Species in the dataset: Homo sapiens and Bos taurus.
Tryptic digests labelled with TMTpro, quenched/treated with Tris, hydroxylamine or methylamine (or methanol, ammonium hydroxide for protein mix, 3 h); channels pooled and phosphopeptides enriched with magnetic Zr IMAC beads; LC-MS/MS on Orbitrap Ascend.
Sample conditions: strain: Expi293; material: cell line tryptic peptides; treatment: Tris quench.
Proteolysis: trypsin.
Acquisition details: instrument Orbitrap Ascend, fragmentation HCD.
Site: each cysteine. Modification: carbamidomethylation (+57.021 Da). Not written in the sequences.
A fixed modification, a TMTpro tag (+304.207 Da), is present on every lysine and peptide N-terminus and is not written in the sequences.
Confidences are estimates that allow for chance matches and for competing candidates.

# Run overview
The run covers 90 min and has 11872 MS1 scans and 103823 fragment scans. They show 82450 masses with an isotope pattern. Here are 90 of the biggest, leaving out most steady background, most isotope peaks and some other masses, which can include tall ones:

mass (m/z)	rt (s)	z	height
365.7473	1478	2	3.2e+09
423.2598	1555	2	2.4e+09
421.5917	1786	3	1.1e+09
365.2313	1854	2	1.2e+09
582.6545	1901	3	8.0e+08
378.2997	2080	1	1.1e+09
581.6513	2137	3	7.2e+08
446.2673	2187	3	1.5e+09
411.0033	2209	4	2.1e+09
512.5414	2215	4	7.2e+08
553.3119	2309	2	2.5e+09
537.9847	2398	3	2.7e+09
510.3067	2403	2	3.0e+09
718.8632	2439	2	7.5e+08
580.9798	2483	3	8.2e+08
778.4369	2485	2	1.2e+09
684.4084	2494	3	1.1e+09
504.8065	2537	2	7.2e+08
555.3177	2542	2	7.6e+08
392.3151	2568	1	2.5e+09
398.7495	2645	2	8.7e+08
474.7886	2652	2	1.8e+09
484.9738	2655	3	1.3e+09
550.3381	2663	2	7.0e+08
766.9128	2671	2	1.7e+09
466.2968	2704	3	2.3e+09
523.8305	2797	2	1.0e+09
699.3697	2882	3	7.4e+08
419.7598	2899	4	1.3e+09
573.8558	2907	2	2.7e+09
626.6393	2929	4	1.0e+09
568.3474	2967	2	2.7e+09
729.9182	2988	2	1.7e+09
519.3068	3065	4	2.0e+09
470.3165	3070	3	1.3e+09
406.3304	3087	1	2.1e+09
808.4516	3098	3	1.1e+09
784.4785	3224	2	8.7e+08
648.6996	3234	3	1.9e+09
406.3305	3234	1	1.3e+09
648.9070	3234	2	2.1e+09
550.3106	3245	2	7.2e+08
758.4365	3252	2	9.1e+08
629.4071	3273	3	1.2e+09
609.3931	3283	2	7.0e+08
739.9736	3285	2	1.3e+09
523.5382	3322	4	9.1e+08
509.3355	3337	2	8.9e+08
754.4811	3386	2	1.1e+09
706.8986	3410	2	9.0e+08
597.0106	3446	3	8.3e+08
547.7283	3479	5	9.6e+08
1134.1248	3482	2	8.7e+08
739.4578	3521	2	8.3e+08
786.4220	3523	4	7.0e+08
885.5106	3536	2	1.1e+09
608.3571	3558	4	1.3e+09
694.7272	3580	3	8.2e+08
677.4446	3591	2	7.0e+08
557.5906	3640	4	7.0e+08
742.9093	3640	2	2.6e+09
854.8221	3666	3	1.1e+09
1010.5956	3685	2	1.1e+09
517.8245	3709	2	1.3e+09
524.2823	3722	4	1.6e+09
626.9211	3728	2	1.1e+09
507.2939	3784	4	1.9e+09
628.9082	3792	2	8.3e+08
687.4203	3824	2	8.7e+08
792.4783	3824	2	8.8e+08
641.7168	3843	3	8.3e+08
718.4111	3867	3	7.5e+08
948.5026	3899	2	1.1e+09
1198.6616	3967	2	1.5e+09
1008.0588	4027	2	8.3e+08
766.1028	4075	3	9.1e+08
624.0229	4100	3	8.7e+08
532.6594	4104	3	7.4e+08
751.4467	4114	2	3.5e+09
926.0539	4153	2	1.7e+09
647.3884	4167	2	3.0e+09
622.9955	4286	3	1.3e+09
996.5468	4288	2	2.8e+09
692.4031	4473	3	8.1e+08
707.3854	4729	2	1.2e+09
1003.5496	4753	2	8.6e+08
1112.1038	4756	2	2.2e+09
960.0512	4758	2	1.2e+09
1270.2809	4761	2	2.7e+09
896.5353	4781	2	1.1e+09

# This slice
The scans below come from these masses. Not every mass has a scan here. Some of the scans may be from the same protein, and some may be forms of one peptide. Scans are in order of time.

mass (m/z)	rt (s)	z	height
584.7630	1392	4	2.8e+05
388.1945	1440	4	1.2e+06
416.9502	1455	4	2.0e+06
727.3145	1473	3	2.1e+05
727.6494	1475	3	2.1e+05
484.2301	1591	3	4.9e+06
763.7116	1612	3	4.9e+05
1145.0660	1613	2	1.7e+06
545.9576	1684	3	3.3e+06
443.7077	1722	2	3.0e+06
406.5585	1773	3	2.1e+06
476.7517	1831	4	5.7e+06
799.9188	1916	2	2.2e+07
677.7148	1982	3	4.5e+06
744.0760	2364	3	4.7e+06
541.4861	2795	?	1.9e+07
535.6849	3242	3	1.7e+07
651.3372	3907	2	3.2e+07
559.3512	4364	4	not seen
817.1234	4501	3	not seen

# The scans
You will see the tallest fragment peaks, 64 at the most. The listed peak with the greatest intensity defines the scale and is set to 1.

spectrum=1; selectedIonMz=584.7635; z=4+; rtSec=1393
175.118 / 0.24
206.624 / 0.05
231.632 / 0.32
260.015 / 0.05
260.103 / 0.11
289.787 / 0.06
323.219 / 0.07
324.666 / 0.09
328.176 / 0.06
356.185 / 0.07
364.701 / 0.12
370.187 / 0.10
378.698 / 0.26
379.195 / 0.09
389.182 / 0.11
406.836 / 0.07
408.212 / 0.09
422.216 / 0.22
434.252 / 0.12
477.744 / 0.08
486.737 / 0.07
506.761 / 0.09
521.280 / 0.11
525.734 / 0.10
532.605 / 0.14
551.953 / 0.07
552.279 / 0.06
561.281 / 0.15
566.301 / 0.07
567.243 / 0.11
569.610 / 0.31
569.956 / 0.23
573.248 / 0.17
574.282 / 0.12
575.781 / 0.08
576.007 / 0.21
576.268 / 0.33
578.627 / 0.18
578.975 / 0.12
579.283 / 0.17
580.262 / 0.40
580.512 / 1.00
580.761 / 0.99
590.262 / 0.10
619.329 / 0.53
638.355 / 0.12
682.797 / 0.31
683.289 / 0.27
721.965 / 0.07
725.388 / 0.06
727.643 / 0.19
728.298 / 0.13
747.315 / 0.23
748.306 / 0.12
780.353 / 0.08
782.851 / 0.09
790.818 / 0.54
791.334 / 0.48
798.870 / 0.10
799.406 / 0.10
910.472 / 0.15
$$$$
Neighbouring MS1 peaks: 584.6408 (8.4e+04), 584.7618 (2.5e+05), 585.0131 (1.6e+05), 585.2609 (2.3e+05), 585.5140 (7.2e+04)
Annotated peaks: 175.118 y1, 231.632 y3(2+), 324.666 y5(2+), 389.182 y6(2+), 525.734 y9(2+), 590.262 y10(2+), 682.797 y12(2+), 747.315 y13(2+), 573.248 y15(3+), 434.252 b1, 619.329 b3, 378.698 b4(2+), 422.216 b5(2+), 486.737 b6(2+), 579.283 b8(2+), 780.353 b12(2+), 370.187 b4-NH3(2+), 580.262 parent-H2O(4+), 580.512 parent-NH3(4+), 580.761 parent-NH3(4+) iso1
Peptide: EANHSEGQEGSEEADMRR
Confidence: confident
Competing matches: n/a
Protein: Serine/threonine-protein kinase Nek1 (NEK1, Q96PY6)

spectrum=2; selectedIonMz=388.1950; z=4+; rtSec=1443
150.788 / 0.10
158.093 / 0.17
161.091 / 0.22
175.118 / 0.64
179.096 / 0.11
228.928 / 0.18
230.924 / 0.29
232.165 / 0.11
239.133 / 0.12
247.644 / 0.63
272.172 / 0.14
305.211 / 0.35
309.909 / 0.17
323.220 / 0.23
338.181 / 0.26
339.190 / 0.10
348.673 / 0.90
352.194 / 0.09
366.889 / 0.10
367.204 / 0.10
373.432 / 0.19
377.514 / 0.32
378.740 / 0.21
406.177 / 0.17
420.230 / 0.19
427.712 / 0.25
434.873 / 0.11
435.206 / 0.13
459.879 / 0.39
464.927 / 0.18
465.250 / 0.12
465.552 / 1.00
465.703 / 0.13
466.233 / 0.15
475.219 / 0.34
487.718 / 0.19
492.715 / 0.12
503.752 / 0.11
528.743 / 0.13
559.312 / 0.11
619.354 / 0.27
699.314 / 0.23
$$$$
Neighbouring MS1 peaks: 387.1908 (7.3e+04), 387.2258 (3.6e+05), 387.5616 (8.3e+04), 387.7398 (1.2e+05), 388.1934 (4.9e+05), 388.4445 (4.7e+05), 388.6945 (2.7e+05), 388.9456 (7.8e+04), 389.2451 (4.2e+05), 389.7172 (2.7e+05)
Annotated peaks: 175.118 y1, 338.181 y2, 247.644 y3(2+), 348.673 y5(2+), 487.718 y7(2+), 377.514 y8(3+), 528.743 b6(2+), 158.093 y1-NH3, 239.133 y3-NH3(2+), 559.312 b2-NH3, 305.211 cleaved tag
Peptide: DRYDSDRYR
Confidence: confident
Competing matches: n/a
Protein: Eukaryotic translation initiation factor 4B (EIF4B, P23588)

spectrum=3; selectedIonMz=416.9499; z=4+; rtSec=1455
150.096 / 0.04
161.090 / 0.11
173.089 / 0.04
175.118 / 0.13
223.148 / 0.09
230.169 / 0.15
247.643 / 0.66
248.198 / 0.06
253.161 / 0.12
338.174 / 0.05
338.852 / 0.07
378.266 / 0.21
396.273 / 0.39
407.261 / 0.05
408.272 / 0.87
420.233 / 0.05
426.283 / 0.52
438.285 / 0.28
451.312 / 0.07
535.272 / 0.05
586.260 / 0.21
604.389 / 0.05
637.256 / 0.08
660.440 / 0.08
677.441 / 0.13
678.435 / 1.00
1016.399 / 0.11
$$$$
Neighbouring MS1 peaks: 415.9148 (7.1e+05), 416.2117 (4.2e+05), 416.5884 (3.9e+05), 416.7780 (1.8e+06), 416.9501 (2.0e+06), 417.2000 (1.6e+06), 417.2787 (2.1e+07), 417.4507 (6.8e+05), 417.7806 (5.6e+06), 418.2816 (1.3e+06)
Annotated peaks: 175.118 y1, 247.643 y3(2+), 420.233 b1, 535.272 b2, 586.260 b7(2+)
Peptide: DDYSRDDYRR
Confidence: fairly confident
Competing matches: n/a
Protein: Eukaryotic translation initiation factor 4B (EIF4B, P23588)

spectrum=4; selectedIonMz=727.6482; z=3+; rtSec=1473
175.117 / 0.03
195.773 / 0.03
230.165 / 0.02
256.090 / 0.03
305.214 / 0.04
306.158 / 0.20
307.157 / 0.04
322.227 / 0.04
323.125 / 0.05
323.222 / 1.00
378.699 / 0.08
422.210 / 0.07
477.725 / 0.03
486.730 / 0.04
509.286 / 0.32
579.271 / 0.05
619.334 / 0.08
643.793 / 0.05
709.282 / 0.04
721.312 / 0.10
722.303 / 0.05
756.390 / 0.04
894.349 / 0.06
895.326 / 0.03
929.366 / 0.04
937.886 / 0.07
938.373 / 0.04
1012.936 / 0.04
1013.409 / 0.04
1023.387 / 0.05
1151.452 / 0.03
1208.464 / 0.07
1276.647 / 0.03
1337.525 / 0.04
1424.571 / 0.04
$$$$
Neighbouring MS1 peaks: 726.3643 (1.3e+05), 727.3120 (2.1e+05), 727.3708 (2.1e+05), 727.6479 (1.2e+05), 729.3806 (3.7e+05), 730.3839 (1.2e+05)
Annotated peaks: 175.117 y1, 306.158 y2, 894.349 y8, 1023.387 y9, 1151.452 y10, 1208.464 y11, 1337.525 y12, 1424.571 y13, 619.334 b3, 756.390 b4, 378.699 b4(2+), 422.210 b5(2+), 486.730 b6(2+), 579.271 b8(2+), 643.793 b9(2+), 937.886 b15(2+), 477.725 b6-H2O(2+), 929.366 b15-NH3(2+), 721.312 parent-H2O(3+)
Peptide: EANHSEGQEGSEEADMR with an M+1 precursor
Confidence: confident
Competing matches: n/a
Protein: Serine/threonine-protein kinase Nek1 (NEK1, Q96PY6)

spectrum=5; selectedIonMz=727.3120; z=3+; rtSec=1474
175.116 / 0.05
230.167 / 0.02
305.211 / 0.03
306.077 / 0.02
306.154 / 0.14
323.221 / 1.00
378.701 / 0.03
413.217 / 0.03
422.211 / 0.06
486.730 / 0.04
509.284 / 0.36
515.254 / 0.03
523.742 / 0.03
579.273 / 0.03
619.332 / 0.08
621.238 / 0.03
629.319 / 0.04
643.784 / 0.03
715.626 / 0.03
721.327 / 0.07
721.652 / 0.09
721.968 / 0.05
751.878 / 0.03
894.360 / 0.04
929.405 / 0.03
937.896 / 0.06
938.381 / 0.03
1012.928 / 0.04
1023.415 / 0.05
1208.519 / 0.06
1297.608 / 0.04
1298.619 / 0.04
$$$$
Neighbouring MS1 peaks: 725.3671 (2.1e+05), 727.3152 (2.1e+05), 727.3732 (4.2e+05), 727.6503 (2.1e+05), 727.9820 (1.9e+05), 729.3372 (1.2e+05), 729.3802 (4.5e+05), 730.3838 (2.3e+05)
Compared with scan 1, this peptide measures about 156.11 Da lighter. The peaks in common include scan 1's b3, b4(2+), b5(2+), b6(2+), b8(2+) and y1.
Annotated peaks: 175.116 y1, 306.154 y2, 894.360 y8, 1023.415 y9, 619.332 b3, 378.701 b4(2+), 422.211 b5(2+), 486.730 b6(2+), 515.254 b7(2+), 579.273 b8(2+), 643.784 b9(2+), 937.896 b15(2+), 413.217 b5-H2O(2+), 929.405 b15-NH3(2+), 721.327 parent-H2O(3+), 721.652 parent-NH3(3+), 305.211 cleaved tag
Peptide: EANHSEGQEGSEEADMR
Confidence: confident
Competing matches: n/a
Protein: Serine/threonine-protein kinase Nek1 (NEK1, Q96PY6)

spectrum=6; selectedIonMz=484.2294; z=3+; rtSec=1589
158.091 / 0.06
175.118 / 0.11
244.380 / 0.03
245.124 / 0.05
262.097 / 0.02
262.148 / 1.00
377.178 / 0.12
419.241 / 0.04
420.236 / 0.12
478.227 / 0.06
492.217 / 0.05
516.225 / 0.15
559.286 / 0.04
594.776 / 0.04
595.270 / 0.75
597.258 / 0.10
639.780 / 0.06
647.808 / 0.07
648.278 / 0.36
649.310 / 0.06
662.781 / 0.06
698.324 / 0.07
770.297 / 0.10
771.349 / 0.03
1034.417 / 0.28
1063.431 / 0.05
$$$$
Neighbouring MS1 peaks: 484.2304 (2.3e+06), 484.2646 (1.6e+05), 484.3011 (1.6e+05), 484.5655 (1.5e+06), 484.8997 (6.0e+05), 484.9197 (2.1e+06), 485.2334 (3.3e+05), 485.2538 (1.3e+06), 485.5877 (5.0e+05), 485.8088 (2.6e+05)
Annotated peaks: 175.118 y1, 262.148 y2, 377.178 y3, 597.258 y5, 516.225 y8(2+), 420.236 b1, 698.324 b3, 595.270 b7(2+), 158.091 y1-NH3, 245.124 y2-NH3, 478.227 parent-H2O(3+), 492.217 int. YDRG
Peptide: DYDRGYDSR
Confidence: confident
Competing matches: n/a
Protein: Eukaryotic translation initiation factor 4B (EIF4B, P23588)

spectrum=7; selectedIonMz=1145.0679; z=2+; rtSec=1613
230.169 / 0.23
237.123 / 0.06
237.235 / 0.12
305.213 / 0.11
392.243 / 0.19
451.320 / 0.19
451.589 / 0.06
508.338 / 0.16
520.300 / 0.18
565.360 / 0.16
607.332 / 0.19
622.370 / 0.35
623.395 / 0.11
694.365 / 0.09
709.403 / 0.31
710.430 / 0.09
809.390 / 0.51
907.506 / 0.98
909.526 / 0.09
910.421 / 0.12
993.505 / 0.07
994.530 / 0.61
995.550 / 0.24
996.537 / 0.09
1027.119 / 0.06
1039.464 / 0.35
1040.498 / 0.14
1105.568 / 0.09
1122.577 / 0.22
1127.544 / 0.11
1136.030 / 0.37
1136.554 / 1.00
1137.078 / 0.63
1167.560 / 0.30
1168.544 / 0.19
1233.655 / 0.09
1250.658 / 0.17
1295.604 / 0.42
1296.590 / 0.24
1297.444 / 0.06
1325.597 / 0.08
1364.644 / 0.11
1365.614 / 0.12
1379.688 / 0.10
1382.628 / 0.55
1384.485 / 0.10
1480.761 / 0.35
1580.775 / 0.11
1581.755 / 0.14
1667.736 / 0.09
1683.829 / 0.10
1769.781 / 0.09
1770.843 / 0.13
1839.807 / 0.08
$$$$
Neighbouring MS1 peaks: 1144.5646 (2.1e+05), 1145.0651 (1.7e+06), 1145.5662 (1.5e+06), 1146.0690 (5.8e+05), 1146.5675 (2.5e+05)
Annotated peaks: 451.320 y1, 508.338 y2, 565.360 y3, 622.370 y4, 709.403 y5, 907.506 y7, 994.530 y8, 1122.577 y9, 1250.658 y10, 1379.688 y11, 1480.761 y12, 392.243 b1, 520.300 b2, 607.332 b3, 694.365 b4, 809.390 b5, 910.421 b6, 1039.464 b7, 1167.560 b8, 1295.604 b9, 1382.628 b10, 1667.736 b13, 1105.568 y9-NH3, 1233.655 y10-NH3, 1364.644 b10-H2O, 1365.614 b10-NH3, 1136.554 parent-NH3(2+), 305.213 cleaved tag
Peptide: SQSSDTEQQSPTSGGGK
Confidence: confident
Competing matches: n/a
Protein: Eukaryotic translation initiation factor 4B (EIF4B, P23588)

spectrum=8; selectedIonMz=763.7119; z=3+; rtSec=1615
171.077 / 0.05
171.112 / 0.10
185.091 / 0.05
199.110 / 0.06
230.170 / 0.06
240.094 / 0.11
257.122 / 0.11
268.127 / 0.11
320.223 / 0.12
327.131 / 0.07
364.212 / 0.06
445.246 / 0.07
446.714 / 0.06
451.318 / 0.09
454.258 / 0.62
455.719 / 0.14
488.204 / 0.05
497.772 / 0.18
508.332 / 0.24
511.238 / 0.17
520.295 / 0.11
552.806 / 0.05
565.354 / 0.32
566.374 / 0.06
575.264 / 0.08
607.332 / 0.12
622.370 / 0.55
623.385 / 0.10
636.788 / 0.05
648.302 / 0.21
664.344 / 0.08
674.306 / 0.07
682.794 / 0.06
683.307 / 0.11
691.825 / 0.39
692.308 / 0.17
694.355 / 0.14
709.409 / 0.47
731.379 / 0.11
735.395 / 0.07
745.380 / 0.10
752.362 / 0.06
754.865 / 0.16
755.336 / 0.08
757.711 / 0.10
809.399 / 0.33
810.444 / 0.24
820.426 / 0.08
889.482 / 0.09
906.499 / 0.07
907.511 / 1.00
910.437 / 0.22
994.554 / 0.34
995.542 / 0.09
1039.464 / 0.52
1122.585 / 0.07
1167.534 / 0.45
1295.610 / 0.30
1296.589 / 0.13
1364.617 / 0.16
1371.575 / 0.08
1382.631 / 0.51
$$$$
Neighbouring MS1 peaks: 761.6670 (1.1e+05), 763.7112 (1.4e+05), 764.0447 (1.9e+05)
The same neutral mass as scan 7, at another charge and at about the same time. Recurring here: that scan's b10, y1, y2, y3, y4, y5, y7 and y9.
Annotated peaks: 451.318 y1, 508.332 y2, 565.354 y3, 622.370 y4, 709.409 y5, 810.444 y6, 907.511 y7, 454.258 y7(2+), 994.554 y8, 497.772 y8(2+), 1122.585 y9, 520.295 b2, 607.332 b3, 694.355 b4, 809.399 b5, 910.437 b6, 1039.464 b7, 1167.534 b8, 1295.610 b9, 1382.631 b10, 889.482 y7-H2O, 445.246 y7-H2O(2+), 552.806 y9-H2O(2+), 1364.617 b10-H2O, 757.711 parent-H2O(3+), 185.091 int. SP, 257.122 int. QQ
Peptide: SQSSDTEQQSPTSGGGK
Confidence: confident
Competing matches: n/a
Protein: Eukaryotic translation initiation factor 4B (EIF4B, P23588)

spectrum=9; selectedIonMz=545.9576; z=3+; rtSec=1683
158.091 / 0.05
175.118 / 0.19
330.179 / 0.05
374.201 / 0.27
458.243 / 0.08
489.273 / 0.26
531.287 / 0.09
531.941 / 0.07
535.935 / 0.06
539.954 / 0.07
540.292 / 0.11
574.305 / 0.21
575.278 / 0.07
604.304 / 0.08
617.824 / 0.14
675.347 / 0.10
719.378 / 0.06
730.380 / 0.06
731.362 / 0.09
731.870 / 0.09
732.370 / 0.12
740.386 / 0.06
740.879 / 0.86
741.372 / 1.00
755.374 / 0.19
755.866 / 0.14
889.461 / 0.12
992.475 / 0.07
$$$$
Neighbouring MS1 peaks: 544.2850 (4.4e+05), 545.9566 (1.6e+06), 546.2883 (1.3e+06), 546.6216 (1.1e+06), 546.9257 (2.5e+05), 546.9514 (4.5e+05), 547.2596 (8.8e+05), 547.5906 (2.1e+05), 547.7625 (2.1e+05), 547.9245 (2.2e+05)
Annotated peaks: 175.118 y1, 489.273 y4, 604.304 y5, 675.347 y6, 889.461 y8, 374.201 b4(2+), 574.305 b8(2+), 617.824 b9(2+), 158.091 y1-NH3, 730.380 b4-NH3, 539.954 parent-H2O(3+), 540.292 parent-NH3(3+)
Peptide: NRGDLTADSVQR
Confidence: confident
Competing matches: n/a
Protein: Guided entry of tail-anchored proteins factor CAMLG (CAMLG, P49069)

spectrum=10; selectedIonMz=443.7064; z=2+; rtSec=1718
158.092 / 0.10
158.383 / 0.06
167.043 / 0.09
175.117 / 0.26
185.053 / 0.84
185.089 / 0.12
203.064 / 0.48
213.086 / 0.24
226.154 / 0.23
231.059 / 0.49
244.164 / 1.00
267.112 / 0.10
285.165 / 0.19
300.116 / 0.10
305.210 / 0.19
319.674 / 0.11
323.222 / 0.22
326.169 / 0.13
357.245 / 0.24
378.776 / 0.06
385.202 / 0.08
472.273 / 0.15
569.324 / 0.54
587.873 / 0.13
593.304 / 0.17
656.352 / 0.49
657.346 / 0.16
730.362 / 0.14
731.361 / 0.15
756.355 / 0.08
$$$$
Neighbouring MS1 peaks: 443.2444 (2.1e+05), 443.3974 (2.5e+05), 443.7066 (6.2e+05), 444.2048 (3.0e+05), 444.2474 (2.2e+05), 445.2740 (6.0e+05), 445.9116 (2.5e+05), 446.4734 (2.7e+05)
Annotated peaks: no assignments
Peptide: no confident match

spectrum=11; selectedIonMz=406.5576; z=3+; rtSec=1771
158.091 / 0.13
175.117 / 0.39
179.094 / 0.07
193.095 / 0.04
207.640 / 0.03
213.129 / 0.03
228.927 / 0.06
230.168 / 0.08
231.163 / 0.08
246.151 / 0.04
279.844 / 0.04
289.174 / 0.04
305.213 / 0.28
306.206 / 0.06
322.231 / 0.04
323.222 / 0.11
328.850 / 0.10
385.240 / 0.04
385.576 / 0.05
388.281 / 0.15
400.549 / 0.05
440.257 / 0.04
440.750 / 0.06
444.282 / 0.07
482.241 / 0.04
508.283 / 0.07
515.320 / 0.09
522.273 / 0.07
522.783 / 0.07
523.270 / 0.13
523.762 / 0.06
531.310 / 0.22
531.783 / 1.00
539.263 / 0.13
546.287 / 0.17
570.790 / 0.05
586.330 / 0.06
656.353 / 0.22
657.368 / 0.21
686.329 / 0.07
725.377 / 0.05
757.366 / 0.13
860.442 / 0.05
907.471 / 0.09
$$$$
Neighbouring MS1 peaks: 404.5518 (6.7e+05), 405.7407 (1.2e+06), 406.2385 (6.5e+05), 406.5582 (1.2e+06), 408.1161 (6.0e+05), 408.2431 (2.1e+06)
Annotated peaks: 175.117 y1, 482.241 y4, 539.263 y5, 686.329 y6, 757.366 y7, 231.163 b1(2+), 440.750 b6(2+), 522.273 b7(2+), 158.091 y1-NH3, 515.320 b2-NH3
Peptide: RAFGSGYR
Confidence: confident
Competing matches: n/a
Protein: Eukaryotic translation initiation factor 4B (EIF4B, P23588)

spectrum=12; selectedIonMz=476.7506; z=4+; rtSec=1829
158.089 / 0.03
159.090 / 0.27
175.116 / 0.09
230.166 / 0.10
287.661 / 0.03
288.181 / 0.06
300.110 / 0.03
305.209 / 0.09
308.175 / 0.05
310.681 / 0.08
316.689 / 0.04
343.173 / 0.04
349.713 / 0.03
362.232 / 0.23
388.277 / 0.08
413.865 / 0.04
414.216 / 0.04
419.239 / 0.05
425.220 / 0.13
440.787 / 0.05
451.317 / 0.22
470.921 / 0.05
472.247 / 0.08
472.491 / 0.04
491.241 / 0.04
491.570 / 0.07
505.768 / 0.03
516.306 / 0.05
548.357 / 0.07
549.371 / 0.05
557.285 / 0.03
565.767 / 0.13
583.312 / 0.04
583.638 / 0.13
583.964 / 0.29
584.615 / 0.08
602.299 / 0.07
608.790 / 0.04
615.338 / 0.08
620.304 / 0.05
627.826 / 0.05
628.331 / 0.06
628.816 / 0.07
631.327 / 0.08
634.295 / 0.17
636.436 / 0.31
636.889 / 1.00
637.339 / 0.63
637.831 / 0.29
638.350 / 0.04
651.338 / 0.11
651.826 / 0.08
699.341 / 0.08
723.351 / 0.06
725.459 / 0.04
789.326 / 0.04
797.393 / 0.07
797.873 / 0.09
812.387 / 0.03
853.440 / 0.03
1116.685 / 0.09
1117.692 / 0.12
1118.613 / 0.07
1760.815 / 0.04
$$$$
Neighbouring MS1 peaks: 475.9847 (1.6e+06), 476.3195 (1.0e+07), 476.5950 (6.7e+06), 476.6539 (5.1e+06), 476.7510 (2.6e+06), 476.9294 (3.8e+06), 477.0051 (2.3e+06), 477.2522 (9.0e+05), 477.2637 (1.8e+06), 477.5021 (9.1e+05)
Annotated peaks: 451.317 y1, 637.339 y8(2+), 425.220 y8(3+), 723.351 y10(2+), 362.232 b1, 516.306 b3, 631.327 b4, 565.767 b9(2+), 634.295 b10(2+), 310.681 y2-NH3(2+), 628.331 y8-H2O(2+), 628.816 y8-NH3(2+), 472.247 parent-H2O(4+), 472.491 parent-NH3(4+), 159.090 immonium W, 305.209 cleaved tag
Peptide: GPGDGGNRDHWK
Confidence: leaning
Competing matches: n/a
Protein: Eukaryotic translation initiation factor 4B (EIF4B, P23588), if the peptide is right

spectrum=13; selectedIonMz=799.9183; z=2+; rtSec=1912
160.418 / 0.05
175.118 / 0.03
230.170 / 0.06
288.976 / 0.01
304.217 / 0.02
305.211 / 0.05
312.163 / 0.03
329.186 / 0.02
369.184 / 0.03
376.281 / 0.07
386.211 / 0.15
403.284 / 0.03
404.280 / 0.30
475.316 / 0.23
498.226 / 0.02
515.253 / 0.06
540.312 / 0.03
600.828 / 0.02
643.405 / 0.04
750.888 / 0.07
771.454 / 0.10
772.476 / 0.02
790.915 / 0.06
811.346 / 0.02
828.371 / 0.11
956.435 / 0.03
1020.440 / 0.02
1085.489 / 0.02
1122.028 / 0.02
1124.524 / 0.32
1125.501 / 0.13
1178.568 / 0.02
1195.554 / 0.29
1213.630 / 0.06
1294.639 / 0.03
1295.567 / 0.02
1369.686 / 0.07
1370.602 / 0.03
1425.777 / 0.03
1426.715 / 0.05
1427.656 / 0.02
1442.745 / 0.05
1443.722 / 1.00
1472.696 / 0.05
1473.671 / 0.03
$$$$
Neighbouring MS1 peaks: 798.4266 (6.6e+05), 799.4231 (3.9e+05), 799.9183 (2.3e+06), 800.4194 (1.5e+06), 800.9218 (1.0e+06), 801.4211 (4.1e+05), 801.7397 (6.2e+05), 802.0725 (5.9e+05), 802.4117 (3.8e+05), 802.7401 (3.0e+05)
Annotated peaks: 175.118 y1, 386.211 y4, 515.253 y5, 828.371 y8, 956.435 y9, 1124.524 y11, 1195.554 y12, 404.280 b1, 475.316 b2, 643.405 b4, 1213.630 b9, 312.163 y3-NH3, 369.184 y4-NH3, 498.226 y5-NH3, 811.346 y8-NH3, 376.281 a1, 790.915 parent-H2O(2+), 305.211 cleaved tag
Peptide: VAPAQPSEEGPGR
Confidence: confident
Competing matches: n/a
Protein: Eukaryotic translation initiation factor 4B (EIF4B, P23588)

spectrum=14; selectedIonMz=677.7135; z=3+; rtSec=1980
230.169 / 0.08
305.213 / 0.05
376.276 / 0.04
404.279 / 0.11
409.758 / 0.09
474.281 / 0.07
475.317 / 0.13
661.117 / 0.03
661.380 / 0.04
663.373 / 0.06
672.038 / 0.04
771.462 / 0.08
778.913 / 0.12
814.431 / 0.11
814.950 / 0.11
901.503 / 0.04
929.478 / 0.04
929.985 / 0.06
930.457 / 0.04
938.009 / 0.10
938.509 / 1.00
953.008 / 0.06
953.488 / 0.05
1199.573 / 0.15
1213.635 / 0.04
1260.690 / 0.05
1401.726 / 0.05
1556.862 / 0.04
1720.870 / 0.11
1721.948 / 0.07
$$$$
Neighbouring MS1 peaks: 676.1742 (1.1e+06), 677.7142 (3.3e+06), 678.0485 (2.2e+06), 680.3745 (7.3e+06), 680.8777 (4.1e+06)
Compared with scan 13, this peptide measures about 432.30 Da heavier. Recurring here: scan 13's b1, b2 and b9. Moved by the same mass: that scan's y8 to 1260.690 (y9 here).
Annotated peaks: 409.758 y5(2+), 474.281 y6(2+), 1260.690 y9, 778.913 y12(2+), 814.431 y13(2+), 404.279 b1, 475.317 b2, 771.462 b5, 1213.635 b9, 938.509 b7-NH3, 672.038 parent-NH3(3+), 305.213 cleaved tag
Peptide: VAPAQPSEEGPGRK
Confidence: fairly confident
Competing matches: n/a
Protein: Eukaryotic translation initiation factor 4B (EIF4B, P23588)

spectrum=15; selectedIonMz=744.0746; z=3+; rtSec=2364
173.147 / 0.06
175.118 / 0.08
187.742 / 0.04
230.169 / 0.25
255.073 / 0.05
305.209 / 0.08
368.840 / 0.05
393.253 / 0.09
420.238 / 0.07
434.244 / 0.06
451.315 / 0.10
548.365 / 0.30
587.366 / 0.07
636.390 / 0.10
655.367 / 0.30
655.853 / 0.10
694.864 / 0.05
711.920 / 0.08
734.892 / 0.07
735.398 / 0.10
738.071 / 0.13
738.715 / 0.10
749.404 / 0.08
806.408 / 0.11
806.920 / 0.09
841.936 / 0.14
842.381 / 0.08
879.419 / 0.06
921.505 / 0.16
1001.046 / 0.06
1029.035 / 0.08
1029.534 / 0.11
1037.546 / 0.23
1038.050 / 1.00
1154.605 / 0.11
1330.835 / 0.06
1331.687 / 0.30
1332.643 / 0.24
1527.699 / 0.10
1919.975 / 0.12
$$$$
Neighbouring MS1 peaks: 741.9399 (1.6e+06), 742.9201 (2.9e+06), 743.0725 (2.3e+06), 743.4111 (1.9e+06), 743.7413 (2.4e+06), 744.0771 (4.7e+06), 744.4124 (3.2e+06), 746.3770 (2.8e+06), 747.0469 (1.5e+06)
Annotated peaks: 451.315 y1, 548.365 y2, 921.505 y6, 420.238 b1, 655.367 b6(2+), 749.404 b8(2+), 806.408 b9(2+), 841.936 b10(2+), 738.071 parent-H2O(3+)
Peptide: DENKVDGMNAPK
Confidence: confident
Competing matches: n/a
Protein: Eukaryotic translation initiation factor 4B (EIF4B, P23588)

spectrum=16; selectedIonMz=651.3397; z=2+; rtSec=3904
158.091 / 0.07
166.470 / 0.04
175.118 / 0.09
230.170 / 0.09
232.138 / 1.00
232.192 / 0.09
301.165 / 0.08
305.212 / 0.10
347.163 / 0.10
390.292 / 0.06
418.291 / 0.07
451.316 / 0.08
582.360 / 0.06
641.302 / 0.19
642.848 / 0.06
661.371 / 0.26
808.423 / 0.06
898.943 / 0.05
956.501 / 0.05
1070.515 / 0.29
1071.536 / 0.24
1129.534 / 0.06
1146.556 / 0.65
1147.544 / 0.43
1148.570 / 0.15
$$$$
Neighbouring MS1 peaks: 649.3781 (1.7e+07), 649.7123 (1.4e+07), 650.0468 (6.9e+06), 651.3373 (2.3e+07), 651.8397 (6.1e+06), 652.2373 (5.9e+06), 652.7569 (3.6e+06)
Annotated peaks: no assignments
Peptide: not identified

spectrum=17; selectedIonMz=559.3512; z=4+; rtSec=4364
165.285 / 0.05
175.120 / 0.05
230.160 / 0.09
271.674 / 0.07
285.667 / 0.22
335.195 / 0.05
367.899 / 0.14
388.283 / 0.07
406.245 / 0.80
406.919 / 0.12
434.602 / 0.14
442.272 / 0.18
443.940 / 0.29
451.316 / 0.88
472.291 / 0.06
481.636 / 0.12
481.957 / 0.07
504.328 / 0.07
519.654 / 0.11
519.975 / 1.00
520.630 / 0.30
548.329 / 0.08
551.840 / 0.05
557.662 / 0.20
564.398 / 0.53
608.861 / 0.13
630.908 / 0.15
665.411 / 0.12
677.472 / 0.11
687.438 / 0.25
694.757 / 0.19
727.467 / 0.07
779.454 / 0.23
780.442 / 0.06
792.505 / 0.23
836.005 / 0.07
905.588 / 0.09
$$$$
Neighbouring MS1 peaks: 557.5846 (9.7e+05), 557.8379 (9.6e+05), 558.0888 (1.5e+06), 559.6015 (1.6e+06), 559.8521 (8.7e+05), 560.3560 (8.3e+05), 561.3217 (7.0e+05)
Annotated peaks: 451.316 y1, 564.398 y2, 677.472 y3, 792.505 y4, 905.588 y5, 442.272 b1, 285.667 b2(2+), 335.195 b3(2+), 367.899 b4(3+), 608.861 b5(2+), 406.245 b5(3+), 665.411 b6(2+), 443.940 b6(3+), 481.636 b7(3+), 779.454 b8(2+), 519.975 b8(3+), 836.005 b9(2+), 557.662 b9(3+), 548.329 int. KD
Peptide: HQVKDLLDLIK
Confidence: confident
Competing matches: n/a
Protein: Sister chromatid cohesion protein PDS5 homolog B (PDS5B, Q9NTI5)

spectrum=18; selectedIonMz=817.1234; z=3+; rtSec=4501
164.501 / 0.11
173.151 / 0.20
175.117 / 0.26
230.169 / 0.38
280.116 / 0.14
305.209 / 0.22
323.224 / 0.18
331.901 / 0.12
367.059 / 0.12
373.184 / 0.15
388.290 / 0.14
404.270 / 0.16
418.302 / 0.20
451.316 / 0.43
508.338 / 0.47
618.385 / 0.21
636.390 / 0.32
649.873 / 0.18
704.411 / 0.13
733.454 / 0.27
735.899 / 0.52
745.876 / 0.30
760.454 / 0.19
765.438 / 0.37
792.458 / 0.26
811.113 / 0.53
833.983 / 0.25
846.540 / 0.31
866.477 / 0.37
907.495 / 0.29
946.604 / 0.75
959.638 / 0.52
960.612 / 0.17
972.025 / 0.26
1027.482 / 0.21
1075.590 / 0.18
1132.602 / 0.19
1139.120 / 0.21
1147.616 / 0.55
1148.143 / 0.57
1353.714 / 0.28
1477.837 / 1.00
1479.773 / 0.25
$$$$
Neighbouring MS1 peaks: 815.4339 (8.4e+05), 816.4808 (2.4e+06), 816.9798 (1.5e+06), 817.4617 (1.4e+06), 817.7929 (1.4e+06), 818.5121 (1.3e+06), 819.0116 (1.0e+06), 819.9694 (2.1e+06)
Annotated peaks: 451.316 y1, 508.338 y2, 636.390 y3, 765.438 y4, 866.477 y5, 745.876 y11(2+), 418.302 b1, 846.540 b5, 959.638 b6, 649.873 b9(2+), 735.899 b11(2+), 792.458 b12(2+), 907.495 b14(2+), 618.385 y3-H2O, 833.983 b13-H2O(2+), 811.113 parent-H2O(3+), 305.209 cleaved tag
Peptide: LLTTILHSDGDLTEQGK
Confidence: confident
Competing matches: n/a
Protein: Sister chromatid cohesion protein PDS5 homolog B (PDS5B, Q9NTI5)

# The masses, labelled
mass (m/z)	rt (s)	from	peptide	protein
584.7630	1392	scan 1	EANHSEGQEGSEEADMRR	NEK1
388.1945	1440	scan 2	DRYDSDRYR	EIF4B
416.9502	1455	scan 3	DDYSRDDYRR	EIF4B
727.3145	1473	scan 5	EANHSEGQEGSEEADMR	NEK1
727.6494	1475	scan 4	EANHSEGQEGSEEADMR with an M+1 precursor	NEK1
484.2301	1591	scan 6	DYDRGYDSR	EIF4B
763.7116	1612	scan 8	SQSSDTEQQSPTSGGGK	EIF4B
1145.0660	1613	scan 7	SQSSDTEQQSPTSGGGK	EIF4B
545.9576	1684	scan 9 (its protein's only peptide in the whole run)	NRGDLTADSVQR	CAMLG (rests on one peptide)
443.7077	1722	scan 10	no label	-
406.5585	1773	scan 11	RAFGSGYR	EIF4B
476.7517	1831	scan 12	GPGDGGNRDHWK (uncertain)	EIF4B, if the peptide is right
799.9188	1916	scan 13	VAPAQPSEEGPGR	EIF4B
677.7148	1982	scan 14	VAPAQPSEEGPGRK	EIF4B
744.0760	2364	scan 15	DENKVDGMNAPK	EIF4B
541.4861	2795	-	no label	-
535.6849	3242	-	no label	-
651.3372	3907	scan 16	no label	-
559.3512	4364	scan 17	HQVKDLLDLIK	PDS5B
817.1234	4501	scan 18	LLTTILHSDGDLTEQGK	PDS5B

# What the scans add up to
- Scans 1, 4 and 5: 2 peptides of Serine/threonine-protein kinase Nek1 (NEK1, Q96PY6). These scans cover residues 585-602 of its 1258 residues.
- Scans 2, 3, 6, 7, 8, 11, 13, 14 and 15: 8 peptides of Eukaryotic translation initiation factor 4B (EIF4B, P23588). These scans cover residues 226-234, 265-273, 279-286, 314-323 and 495-537 of its 611 residues. Scan 12 may belong here too.
- Scans 17 and 18: 2 peptides of Sister chromatid cohesion protein PDS5 homolog B (PDS5B, Q9NTI5). These scans cover residues 504-514 and 853-869 of its 1447 residues.